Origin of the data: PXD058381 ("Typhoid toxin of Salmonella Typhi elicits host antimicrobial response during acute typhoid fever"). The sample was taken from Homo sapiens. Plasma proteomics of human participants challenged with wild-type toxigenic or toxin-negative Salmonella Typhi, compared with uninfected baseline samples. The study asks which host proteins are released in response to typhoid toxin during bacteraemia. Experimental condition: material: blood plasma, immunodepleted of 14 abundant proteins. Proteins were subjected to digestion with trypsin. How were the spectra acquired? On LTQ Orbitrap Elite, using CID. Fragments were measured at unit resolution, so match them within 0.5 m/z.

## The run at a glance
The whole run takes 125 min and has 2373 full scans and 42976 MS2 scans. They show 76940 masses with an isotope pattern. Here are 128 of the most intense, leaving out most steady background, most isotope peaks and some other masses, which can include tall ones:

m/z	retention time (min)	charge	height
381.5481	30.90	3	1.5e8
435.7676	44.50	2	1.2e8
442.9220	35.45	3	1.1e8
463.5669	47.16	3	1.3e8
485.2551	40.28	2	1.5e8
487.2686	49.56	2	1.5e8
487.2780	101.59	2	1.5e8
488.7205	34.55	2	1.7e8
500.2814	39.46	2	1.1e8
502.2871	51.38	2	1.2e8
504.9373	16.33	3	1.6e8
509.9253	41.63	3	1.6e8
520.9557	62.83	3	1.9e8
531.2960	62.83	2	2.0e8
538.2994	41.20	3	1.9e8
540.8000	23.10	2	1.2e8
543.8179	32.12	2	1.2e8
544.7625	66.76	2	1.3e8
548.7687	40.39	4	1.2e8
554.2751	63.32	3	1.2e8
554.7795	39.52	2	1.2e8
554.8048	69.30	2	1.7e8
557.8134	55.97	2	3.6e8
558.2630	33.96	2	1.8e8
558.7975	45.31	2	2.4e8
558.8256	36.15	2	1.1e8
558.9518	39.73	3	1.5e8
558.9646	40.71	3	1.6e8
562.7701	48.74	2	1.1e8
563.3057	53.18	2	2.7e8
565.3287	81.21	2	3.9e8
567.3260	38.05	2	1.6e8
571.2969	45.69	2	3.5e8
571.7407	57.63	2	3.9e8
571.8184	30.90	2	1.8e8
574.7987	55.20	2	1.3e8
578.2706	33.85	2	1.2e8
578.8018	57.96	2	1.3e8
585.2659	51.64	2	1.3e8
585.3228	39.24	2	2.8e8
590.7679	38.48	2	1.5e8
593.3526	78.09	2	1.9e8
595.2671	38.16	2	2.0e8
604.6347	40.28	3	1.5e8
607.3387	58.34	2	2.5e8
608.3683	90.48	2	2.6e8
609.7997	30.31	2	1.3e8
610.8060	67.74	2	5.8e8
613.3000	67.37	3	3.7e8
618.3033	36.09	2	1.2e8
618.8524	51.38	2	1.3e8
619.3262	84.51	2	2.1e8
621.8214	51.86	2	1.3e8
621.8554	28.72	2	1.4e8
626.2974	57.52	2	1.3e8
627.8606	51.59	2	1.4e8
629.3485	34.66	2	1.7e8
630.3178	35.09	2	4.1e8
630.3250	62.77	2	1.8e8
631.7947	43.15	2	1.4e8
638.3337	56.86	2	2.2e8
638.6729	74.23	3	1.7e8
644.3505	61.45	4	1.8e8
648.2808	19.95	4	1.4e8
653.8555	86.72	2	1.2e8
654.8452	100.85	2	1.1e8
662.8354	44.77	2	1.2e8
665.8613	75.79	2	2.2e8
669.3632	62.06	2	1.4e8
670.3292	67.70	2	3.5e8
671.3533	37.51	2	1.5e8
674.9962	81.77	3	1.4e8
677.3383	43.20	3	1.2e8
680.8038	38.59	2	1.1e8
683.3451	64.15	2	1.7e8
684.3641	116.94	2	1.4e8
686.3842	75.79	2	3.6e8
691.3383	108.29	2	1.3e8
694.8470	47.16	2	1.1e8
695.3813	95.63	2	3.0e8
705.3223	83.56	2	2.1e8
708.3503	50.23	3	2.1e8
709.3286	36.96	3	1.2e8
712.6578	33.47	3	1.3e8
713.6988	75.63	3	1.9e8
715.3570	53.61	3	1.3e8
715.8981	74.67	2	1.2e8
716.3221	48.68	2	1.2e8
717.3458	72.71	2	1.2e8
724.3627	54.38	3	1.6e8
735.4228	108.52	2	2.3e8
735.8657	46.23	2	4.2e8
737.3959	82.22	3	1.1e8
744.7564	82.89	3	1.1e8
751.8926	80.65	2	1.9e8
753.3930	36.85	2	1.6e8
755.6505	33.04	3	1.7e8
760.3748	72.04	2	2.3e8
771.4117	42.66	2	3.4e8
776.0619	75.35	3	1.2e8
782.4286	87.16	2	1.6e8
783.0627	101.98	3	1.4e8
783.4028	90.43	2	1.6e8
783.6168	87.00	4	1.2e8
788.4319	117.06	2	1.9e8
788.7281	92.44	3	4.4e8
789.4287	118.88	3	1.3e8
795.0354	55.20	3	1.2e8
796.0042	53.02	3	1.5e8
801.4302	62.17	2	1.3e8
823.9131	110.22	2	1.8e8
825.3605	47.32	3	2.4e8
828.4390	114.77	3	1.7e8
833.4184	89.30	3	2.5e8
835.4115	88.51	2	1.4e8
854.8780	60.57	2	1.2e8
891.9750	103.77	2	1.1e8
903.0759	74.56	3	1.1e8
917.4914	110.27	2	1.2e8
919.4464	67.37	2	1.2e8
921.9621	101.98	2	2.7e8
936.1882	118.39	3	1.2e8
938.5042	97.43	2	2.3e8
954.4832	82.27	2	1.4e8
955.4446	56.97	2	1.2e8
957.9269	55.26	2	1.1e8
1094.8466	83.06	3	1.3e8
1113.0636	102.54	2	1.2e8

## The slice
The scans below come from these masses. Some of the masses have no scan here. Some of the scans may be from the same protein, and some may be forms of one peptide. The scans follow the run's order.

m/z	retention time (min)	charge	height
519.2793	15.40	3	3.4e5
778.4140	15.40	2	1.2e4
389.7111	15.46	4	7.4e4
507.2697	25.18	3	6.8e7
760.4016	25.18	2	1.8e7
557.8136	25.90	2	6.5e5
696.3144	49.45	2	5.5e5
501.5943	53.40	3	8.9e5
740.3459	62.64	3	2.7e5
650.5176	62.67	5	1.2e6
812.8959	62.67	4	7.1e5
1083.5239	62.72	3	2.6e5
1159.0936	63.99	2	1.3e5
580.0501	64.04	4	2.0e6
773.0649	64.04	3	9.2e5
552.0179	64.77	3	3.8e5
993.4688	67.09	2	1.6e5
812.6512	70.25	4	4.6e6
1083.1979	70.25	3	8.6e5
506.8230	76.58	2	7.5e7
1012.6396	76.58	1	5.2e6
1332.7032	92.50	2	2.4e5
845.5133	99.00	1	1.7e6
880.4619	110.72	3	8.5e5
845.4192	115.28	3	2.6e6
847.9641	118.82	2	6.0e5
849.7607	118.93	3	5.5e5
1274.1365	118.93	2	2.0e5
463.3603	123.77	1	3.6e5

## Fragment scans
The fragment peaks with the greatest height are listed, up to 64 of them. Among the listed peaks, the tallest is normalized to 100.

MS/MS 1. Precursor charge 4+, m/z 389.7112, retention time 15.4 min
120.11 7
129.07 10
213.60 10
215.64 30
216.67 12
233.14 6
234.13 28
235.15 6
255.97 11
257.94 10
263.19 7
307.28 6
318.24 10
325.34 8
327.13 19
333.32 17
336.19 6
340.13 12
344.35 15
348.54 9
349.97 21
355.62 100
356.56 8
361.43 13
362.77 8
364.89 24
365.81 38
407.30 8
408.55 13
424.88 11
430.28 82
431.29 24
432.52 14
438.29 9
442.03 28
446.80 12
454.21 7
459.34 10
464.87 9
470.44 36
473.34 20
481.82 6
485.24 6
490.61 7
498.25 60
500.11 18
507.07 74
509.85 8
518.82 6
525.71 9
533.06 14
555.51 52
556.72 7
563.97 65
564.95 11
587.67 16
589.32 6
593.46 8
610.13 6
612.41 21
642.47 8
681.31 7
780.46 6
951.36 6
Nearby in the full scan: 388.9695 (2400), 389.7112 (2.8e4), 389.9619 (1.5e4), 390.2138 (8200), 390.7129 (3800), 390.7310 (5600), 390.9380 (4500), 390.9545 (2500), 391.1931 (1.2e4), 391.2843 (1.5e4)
Peptide matches:
  FSHVEKLGNNPVSK 0.98
Peak annotations:
y2 234.13
y3 333.32
y4 430.28
y4(2+) 215.64
y10(3+) 362.77
b6(2+) 364.89
b9(2+) 507.07
b10(2+) 563.97
b11(2+) 612.41
y1-18 129.07
b9-18(2+) or b9-17(2+) 498.25
y4+i 431.29

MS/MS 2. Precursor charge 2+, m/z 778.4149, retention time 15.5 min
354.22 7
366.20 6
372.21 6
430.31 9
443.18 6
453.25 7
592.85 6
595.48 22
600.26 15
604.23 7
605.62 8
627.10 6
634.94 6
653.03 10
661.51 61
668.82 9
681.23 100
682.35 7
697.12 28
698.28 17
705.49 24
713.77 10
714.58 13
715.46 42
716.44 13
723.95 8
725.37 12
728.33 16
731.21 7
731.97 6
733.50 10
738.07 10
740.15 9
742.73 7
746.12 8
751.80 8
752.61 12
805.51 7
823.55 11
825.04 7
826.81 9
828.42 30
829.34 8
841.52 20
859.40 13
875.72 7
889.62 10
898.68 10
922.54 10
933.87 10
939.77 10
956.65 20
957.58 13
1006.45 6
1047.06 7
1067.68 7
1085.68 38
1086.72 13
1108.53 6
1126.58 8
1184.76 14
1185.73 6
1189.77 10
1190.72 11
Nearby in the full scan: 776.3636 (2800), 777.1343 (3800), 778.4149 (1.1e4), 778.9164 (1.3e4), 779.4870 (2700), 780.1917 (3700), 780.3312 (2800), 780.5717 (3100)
Peptide matches:
  FSHVEKLGNNPVSK 0.99
Peak annotations:
y4 430.31
y7 715.46
y8 828.42
y9 956.65
y10 1085.68
y11 1184.76
y11(2+) 592.85
y12(2+) 661.51
b3 372.21
b5 600.26
b6 728.33
b7 841.52
b8 898.68
b10 1126.58
y10-18 1067.68
b3-18 354.22
b4-18 453.25
b7-18 823.55
b10-18 1108.53
y7+i 716.44
y8+i 829.34
y9+i 957.58
y10+i 1086.72
y11+i 1185.73

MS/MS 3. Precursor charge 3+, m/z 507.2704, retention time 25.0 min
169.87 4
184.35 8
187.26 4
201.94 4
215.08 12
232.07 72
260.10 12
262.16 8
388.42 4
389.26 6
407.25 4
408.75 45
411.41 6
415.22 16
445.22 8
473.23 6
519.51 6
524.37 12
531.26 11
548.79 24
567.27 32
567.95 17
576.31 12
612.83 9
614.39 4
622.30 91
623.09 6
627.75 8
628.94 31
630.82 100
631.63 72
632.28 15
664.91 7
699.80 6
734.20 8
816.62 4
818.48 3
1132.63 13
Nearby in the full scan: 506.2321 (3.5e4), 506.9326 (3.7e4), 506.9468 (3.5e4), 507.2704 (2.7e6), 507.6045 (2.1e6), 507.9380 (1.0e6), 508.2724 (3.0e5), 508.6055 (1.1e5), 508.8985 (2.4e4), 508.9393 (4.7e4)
Peptide matches:
  C[Carbamidomethyl]VQSTKPSLMIQK 0.99
Peak annotations:
y3 388.42
y4 519.51
y5 632.28
y7 816.62
y7(2+) 408.75
y11(2+) 630.82
b2 260.10
b5 576.31
a2 232.07
y11-18(3+) or y11-17(3+) 415.22
b10(2+) or y10(2+) 567.27
y10 or b10 1132.63

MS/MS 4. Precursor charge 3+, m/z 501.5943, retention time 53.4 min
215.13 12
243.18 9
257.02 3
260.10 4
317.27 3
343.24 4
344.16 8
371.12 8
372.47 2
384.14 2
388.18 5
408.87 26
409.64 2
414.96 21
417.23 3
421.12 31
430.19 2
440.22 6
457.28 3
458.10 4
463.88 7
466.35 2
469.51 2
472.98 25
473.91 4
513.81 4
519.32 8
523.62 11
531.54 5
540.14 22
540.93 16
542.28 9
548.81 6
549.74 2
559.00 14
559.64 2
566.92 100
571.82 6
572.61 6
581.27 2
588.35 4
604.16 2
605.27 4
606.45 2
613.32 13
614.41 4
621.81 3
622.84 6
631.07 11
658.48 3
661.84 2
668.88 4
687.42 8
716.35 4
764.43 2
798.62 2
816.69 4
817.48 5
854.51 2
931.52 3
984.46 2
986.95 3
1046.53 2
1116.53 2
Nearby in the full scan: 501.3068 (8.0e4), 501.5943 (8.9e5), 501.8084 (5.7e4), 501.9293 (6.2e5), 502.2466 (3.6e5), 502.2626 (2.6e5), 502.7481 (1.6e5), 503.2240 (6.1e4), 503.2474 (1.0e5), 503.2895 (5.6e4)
Relative to scan 3, the neutral mass is about 17.03 Da lighter. Shared peaks include that scan's y3, y4, y7(2+) and y11(2+). Moved by the same mass: that scan's b2 to 243.18.
Peptide matches:
  C[Pyro-carbamidomethyl]VQSTKPSLMIQK 0.75
Peak annotations:
y3 388.18
y4 519.32
y7(2+) 408.87
y8(2+) 472.98
y9(2+) 523.62
y10(2+) 566.92
y11(2+) 631.07
y11(3+) 421.12
b2 243.18
b3 371.12
b4 458.10
b6 687.42
b6(2+) 344.16
b9 984.46
y11-18(3+) 414.96
b4-18 440.22
b5-17 542.28
a2 215.13

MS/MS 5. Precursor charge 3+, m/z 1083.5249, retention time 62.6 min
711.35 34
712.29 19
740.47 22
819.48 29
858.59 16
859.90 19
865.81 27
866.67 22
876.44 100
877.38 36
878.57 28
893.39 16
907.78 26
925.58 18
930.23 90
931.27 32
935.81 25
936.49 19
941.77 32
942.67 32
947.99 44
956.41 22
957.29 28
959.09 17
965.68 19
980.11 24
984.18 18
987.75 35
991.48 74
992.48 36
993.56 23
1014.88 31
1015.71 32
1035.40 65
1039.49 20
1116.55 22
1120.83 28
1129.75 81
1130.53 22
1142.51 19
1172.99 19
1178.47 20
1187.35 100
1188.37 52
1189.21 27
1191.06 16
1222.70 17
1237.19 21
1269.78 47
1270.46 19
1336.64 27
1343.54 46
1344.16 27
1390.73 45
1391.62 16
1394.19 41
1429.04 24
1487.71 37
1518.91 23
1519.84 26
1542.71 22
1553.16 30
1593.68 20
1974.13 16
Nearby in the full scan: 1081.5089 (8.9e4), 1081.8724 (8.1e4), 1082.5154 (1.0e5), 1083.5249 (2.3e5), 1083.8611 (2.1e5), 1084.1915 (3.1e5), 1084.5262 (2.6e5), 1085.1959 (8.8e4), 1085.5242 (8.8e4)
Peptide matches:
  VLVDHFGYTKDDKHEQDMVN[Deamidated]GIMLSVEK 0.98
Peak annotations:
y7 819.48
y8 876.44
y9 991.48
y12 1336.64
y14 1593.68
y15(2+) 865.81
y16(2+) 930.23
y17(2+) 987.75
y22(2+) 1269.78
y23(2+) 1343.54
y24(3+) 941.77
y25(3+) 980.11
y26(2+) 1518.91
b6 711.35
b12 1390.73
b15(2+) 893.39
b16(2+) 957.29
b17(2+) 1014.88
b19(2+) 1129.75
b20(2+) 1187.35
b24(2+) 1394.19
b25(3+) 959.09
b10-18 1142.51
b16-18(2+) 947.99
b27-18(2+) 1542.71
b20-17(2+) or b20-18(2+) 1178.47
b6+i 712.29
y8+i 877.38
y9+i 992.48
b12+i 1391.62

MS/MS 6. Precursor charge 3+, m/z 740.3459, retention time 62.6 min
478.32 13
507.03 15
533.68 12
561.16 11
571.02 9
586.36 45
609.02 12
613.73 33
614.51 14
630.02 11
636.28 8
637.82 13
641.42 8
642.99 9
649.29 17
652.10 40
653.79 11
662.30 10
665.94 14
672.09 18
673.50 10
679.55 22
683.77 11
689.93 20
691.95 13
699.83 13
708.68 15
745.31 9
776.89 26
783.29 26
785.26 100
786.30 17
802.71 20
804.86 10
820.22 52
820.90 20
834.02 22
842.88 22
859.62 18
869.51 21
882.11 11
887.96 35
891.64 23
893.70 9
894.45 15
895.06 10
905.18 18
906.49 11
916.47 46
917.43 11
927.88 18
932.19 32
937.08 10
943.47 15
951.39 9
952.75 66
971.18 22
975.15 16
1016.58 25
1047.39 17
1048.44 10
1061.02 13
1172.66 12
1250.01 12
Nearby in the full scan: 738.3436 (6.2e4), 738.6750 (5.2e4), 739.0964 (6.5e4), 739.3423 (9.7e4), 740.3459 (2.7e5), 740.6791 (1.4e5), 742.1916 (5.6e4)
Peptide matches:
  VSQEGLKLSNDMMGSYAEMK via the M+1 peak 0.99
Peak annotations:
y4 478.32
y5 641.42
y7 785.26
y8 916.47
y9 1047.39
y15(2+) 859.62
y16(2+) 887.96
y17(2+) 952.75
y18(2+) 1016.58
b11(2+) 586.36
b12(2+) 652.10
b17(2+) 906.49
b18(2+) 971.18
y7+i 786.30
y8+i 917.43
y9+i 1048.44

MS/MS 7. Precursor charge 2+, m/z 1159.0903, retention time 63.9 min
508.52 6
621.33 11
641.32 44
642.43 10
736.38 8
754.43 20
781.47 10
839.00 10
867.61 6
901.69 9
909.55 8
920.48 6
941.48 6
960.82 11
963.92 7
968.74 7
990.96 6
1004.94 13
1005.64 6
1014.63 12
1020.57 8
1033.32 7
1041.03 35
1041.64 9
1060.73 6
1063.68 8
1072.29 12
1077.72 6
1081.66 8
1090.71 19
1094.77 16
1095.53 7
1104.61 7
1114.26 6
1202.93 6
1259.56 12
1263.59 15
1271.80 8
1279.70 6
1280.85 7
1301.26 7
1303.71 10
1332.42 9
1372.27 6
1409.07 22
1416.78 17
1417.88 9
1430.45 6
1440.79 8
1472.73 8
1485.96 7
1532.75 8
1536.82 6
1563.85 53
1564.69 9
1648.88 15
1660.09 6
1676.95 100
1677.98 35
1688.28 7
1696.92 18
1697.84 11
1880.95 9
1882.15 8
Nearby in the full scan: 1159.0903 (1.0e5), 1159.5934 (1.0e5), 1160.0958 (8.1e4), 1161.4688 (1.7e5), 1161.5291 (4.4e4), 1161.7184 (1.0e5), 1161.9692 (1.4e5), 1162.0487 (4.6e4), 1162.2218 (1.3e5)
Peptide matches:
  HVAEAIC[Carbamidomethyl]KEQHLFLPFSYK 0.99
Peak annotations:
y5 641.32
y6 754.43
y7 901.69
y8 1014.63
y10 1279.70
y12 1536.82
y13 1696.92
y15 1880.95
y16(2+) 1005.64
y17(2+) 1041.03
y18(2+) 1090.71
b5 508.52
b6 621.33
b7 781.47
b8 909.55
b11 1303.71
b12 1416.78
b13 1563.85
b14 1676.95
b14(2+) 839.00
y6-18 736.38
y18-18(2+) 1081.66
b9-18 1020.57
a14 1648.88
y5+i 642.43
b12+i 1417.88
b13+i 1564.69
b14+i 1677.98
y13+i 1697.84

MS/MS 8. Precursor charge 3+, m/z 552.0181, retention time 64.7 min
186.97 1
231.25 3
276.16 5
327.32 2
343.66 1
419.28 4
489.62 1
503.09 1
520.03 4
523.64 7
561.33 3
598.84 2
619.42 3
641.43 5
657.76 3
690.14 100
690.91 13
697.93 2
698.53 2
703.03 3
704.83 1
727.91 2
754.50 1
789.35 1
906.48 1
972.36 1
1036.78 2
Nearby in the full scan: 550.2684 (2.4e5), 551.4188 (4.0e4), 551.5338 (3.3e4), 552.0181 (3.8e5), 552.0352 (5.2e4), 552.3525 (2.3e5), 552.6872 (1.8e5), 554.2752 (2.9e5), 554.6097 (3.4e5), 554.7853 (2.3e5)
Peptide matches:
  FKPIRTGISPLALIK 0.90
Peak annotations:
y13(2+) 690.14
b2 276.16
b13(2+) 697.93

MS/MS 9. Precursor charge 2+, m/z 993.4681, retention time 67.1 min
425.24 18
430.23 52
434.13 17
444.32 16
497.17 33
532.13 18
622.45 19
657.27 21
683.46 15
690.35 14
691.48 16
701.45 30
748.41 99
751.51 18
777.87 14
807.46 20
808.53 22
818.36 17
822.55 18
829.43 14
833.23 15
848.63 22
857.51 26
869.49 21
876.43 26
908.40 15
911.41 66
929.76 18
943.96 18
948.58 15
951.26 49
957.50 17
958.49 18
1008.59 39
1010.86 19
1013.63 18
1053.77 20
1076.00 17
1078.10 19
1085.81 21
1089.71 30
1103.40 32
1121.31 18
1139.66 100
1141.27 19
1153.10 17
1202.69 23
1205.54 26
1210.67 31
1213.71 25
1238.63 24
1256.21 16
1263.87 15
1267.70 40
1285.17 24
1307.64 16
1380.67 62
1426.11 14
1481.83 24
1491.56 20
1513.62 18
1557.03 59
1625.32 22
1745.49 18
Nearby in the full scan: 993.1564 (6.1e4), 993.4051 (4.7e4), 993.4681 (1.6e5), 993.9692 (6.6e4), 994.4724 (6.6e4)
Peptide matches:
  [Formyl]-TSQC[Carbamidomethyl]TLKEVYGFNPEGK 0.60
  TS[Formyl]QC[Carbamidomethyl]TLKEVYGFNPEGK 0.20
These differ only in where the modification sits.
Peak annotations for the first candidate:
y4 430.23
y6 691.48
y7 748.41
y8 911.41
y10 1139.66
y11 1267.70
y12 1380.67
y13 1481.83
b10 1238.63
b7-18 829.43
b8-18 958.49

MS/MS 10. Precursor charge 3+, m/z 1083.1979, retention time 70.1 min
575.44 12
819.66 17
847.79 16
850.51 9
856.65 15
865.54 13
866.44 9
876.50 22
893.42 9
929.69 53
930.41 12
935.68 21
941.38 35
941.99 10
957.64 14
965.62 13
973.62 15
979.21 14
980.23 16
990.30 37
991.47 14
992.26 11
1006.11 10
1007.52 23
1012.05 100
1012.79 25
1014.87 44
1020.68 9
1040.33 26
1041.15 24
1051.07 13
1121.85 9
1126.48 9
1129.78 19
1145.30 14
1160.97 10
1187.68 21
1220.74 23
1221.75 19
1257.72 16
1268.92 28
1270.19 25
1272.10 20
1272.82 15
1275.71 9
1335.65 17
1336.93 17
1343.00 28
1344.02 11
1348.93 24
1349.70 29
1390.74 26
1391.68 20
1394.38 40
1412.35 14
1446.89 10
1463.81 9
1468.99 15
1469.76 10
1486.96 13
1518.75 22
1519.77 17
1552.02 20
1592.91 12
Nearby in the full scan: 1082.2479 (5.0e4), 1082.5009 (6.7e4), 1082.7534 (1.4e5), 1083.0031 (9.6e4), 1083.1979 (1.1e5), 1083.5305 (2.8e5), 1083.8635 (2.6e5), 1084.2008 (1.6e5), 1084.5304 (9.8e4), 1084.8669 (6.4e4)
Relative to scan 5, the neutral mass is about 0.98 Da lighter. Recurring here: scan 5's b12, b15(2+), b17(2+), b19(2+), y8, y15(2+) and y24(3+).
Peptide matches:
  VLVDHFGYTKDDKHEQDMVNGIMLSVEK 0.99
Peak annotations:
y5 575.44
y8 876.50
y9 990.30
y11 1220.74
y12 1335.65
y13 1463.81
y14 1592.91
y15(2+) 865.54
y16(2+) 929.69
y23(2+) 1343.00
y24(3+) 941.38
y25(2+) 1468.99
y26(3+) 1012.79
b11 1275.71
b12 1390.74
b13 1518.75
b15(2+) 893.42
b17(2+) 1014.87
b19(2+) 1129.78
b22(2+) 1272.10
b26(2+) 1486.96
b11-18 1257.72
y7 or b14-18(2+) 819.66
y9+i 991.47
y11+i 1221.75
b12+i 1391.68
b13+i 1519.77

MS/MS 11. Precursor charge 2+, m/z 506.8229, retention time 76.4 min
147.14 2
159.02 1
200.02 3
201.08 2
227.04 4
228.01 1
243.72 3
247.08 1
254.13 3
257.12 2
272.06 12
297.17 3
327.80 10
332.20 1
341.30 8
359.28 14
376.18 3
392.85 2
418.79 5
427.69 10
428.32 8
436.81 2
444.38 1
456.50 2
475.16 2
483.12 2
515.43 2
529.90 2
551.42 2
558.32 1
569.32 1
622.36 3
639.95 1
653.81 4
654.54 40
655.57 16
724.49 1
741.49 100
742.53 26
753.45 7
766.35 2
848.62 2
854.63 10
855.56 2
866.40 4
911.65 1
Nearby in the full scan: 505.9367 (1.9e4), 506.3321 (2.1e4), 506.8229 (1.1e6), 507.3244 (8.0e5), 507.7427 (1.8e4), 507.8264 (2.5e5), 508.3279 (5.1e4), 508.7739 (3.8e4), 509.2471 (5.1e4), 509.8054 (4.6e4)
Peptide matches:
  TGISPLALIK 0.99
Peak annotations:
y6 654.54
y6(2+) 327.80
y7 741.49
y8 854.63
y8(2+) 427.69
b3 272.06
b4 359.28
b8 753.45
b9 866.40
y8-18(2+) 418.79
b3-18 254.13
b4-18 341.30
b6-18 551.42
b7-18 622.36
y6+i 655.57
y7+i 742.53
y8+i 855.56

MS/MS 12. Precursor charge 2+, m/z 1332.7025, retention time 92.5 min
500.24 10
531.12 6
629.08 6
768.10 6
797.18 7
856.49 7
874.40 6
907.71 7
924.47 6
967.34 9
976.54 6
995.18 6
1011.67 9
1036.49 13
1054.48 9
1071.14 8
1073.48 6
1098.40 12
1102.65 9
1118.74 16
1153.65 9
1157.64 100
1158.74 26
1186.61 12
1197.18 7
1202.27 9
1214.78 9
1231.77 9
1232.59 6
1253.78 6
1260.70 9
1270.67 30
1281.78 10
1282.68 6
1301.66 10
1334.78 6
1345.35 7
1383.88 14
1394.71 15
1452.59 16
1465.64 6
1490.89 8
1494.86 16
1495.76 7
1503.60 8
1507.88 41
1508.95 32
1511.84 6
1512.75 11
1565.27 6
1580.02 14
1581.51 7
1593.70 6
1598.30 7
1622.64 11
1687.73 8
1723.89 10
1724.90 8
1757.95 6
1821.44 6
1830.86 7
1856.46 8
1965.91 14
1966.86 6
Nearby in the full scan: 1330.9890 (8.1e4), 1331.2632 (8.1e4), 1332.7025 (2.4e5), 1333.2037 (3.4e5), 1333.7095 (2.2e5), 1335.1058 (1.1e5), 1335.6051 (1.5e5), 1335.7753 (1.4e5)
Peptide matches:
  SPSQADINKIVQILPWEQNEQVK 0.90
Peak annotations:
y7 874.40
y9 1157.64
y10 1270.67
y11 1383.88
y12 1511.84
y14 1723.89
y16 1965.91
y20(2+) 1197.18
b10 1054.48
b11 1153.65
b12 1281.78
b13 1394.71
b14 1507.88
y7-18 856.49
y12-17 1494.86
y13-17 1593.70
y13-18(2+) 797.18
y21-18(2+) 1231.77
b9-17 924.47
b10-18 1036.49
b14-17 1490.89
y9+i 1158.74
b12+i 1282.68
y12-17+i 1495.76
b14+i 1508.95
y14+i 1724.90
y16+i 1966.86

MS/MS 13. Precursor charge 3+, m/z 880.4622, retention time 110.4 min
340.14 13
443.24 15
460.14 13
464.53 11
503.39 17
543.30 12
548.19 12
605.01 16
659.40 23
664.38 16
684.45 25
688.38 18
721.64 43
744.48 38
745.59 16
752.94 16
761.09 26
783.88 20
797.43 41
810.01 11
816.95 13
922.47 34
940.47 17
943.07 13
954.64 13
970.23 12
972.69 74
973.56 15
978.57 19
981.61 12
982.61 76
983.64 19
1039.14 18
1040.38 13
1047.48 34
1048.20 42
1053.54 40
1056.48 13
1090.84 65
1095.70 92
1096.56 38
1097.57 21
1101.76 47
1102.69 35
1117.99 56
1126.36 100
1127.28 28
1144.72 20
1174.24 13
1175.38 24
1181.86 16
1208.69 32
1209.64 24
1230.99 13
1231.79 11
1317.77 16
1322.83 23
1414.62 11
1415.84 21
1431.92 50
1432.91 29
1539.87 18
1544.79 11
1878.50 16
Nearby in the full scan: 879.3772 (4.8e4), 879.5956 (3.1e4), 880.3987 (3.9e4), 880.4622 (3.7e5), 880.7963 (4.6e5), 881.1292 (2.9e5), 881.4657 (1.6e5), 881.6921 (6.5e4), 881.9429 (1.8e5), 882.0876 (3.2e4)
Peptide matches:
  [Formyl]-NFVASHIANILNSEELDIQDLKK 0.80
Peak annotations:
y4 503.39
y6 744.48
y8 972.69
y9 1101.76
y11 1317.77
y11(2+) 659.40
y12 1431.92
y16(2+) 922.47
y17(2+) 978.57
y18(2+) 1047.48
y19(2+) 1090.84
y20(2+) 1126.36
b6 684.45
b7 797.43
b9 982.61
b10 1095.70
b11 1208.69
b11(2+) 605.01
b12 1322.83
b4-17 443.24
b14-18(2+) 761.09
b21-18(2+) 1174.24
y8-18 or a9 954.64
y6+i 745.59
y8+i 973.56
b9+i 983.64
b10+i 1096.56
y9+i 1102.69
b11+i 1209.64
y12+i 1432.91

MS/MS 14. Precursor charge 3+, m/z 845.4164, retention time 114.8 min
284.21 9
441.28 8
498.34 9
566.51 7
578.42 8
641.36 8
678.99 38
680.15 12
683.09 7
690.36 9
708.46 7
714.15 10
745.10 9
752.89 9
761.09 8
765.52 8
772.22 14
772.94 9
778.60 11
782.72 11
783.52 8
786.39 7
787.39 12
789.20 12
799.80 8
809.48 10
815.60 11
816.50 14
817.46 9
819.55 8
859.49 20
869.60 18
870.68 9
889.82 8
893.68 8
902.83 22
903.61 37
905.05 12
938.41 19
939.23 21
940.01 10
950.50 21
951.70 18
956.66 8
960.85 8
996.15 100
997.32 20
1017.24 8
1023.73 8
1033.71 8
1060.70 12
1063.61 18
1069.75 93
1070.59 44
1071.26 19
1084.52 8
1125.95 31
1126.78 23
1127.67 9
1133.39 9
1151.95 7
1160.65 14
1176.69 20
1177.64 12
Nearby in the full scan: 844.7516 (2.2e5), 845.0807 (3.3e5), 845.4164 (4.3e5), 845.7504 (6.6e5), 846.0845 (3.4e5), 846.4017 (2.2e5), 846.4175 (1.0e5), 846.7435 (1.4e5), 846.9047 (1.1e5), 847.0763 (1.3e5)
Peptide matches:
  GLLIFDASSSWGPQ[Deamidated]MSASVHLDSK 0.55
Peak annotations:
y13(2+) 678.99
y14(2+) 772.22
y16(2+) 859.49
y17(2+) 902.83
y18(2+) 938.41
y19(2+) 996.15
y20(2+) 1069.75
y21(2+) 1125.95
b3 284.21
b6-18 641.36
b15-18(2+) 787.39

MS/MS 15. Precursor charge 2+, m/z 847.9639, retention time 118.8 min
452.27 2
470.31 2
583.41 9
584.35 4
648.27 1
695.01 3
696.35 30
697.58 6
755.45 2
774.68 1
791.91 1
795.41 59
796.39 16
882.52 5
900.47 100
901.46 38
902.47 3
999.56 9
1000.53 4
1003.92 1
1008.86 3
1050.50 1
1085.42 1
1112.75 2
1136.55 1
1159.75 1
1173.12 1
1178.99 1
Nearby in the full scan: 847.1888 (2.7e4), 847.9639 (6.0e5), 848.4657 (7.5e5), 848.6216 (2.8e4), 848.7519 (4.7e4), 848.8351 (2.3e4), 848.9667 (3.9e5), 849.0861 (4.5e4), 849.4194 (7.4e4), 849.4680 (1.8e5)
Peptide matches:
  [Formyl]-GIISALLVPPETEEAK 0.40
Peak annotations:
y8 900.47
y9 999.56
y10 1112.75
b5 470.31
b6 583.41
b7 696.35
b8 795.41
y8-18 882.52
b5-18 452.27
b6+i 584.35
b8+i 796.39
y8+i 901.46
y9+i 1000.53

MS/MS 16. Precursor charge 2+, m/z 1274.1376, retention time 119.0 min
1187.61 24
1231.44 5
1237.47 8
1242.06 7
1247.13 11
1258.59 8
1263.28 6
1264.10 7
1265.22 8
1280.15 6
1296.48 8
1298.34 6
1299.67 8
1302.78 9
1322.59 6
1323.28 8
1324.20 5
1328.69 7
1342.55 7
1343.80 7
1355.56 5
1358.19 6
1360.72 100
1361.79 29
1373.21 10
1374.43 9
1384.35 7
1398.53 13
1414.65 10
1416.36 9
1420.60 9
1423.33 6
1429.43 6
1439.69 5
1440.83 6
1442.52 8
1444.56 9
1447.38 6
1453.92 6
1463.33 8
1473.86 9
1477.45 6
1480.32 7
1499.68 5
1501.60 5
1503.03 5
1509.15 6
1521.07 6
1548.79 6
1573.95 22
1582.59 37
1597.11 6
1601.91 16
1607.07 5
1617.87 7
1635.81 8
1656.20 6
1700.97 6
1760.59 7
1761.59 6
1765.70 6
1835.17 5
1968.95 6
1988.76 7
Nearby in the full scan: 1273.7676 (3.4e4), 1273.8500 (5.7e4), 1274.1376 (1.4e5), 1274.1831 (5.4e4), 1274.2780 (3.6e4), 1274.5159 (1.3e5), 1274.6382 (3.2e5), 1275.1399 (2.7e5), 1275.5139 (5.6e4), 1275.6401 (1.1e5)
Peptide matches:
  [Gln->pyro-Glu]-QSMTLSSEVQIPDFDVDLGTILR 0.90
Peak annotations:
y12 1360.72
y13 1473.86
y14 1601.91
y15 1700.97
b11 1187.61
y12+i 1361.79

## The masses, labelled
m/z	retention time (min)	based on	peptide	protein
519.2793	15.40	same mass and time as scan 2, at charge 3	FSHVEKLGNNPVSK	APOB
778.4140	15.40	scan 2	FSHVEKLGNNPVSK	APOB
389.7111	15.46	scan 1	FSHVEKLGNNPVSK	APOB
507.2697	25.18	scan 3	C[Carbamidomethyl]VQSTKPSLMIQK	APOB
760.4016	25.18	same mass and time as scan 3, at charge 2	C[Carbamidomethyl]VQSTKPSLMIQK	APOB
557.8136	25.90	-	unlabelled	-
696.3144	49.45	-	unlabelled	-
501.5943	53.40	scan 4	C[Pyro-carbamidomethyl]VQSTKPSLMIQK (uncertain)	APOB, if the peptide is right
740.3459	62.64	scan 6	VSQEGLKLSNDMMGSYAEMK via the M+1 peak	APOB
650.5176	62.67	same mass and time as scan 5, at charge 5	VLVDHFGYTKDDKHEQDMVN[Deamidated]GIMLSVEK	APOB
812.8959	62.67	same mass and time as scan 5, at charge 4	VLVDHFGYTKDDKHEQDMVN[Deamidated]GIMLSVEK	APOB
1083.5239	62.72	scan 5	VLVDHFGYTKDDKHEQDMVN[Deamidated]GIMLSVEK	APOB
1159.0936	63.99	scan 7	HVAEAIC[Carbamidomethyl]KEQHLFLPFSYK	APOB
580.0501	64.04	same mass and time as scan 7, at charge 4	HVAEAIC[Carbamidomethyl]KEQHLFLPFSYK	APOB
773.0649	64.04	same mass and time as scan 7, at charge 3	HVAEAIC[Carbamidomethyl]KEQHLFLPFSYK	APOB
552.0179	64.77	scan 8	FKPIRTGISPLALIK	APOB
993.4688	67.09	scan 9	[Formyl]-TSQC[Carbamidomethyl]TLKEVYGFNPEGK (uncertain)	APOB, if the peptide is right
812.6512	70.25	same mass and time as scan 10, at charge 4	VLVDHFGYTKDDKHEQDMVNGIMLSVEK	APOB
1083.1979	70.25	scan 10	VLVDHFGYTKDDKHEQDMVNGIMLSVEK	APOB
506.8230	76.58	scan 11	TGISPLALIK	APOB
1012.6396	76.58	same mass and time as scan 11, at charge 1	TGISPLALIK	APOB
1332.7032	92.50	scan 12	SPSQADINKIVQILPWEQNEQVK	APOB
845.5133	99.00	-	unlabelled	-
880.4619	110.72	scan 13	[Formyl]-NFVASHIANILNSEELDIQDLKK (uncertain)	APOB, if the peptide is right
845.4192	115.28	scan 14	GLLIFDASSSWGPQ[Deamidated]MSASVHLDSK (uncertain)	APOB, if the peptide is right
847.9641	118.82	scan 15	[Formyl]-GIISALLVPPETEEAK (only a guess)	APOB, if the peptide is right
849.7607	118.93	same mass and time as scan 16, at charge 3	[Gln->pyro-Glu]-QSMTLSSEVQIPDFDVDLGTILR	APOB
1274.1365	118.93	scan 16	[Gln->pyro-Glu]-QSMTLSSEVQIPDFDVDLGTILR	APOB
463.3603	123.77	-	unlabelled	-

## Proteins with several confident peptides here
- Scans 1, 2, 3, 5, 6, 7, 8, 10, 11, 12 and 16: 9 peptides of Apolipoprotein B-100 (APOB, P04114). These scans cover residues 215-229, 255-273, 513-525, 568-590, 733-760, 1056-1078, 1437-1450 and 1731-1750 of its 4563 residues. Scans 4, 9, 13, 14 and 15 may belong here too.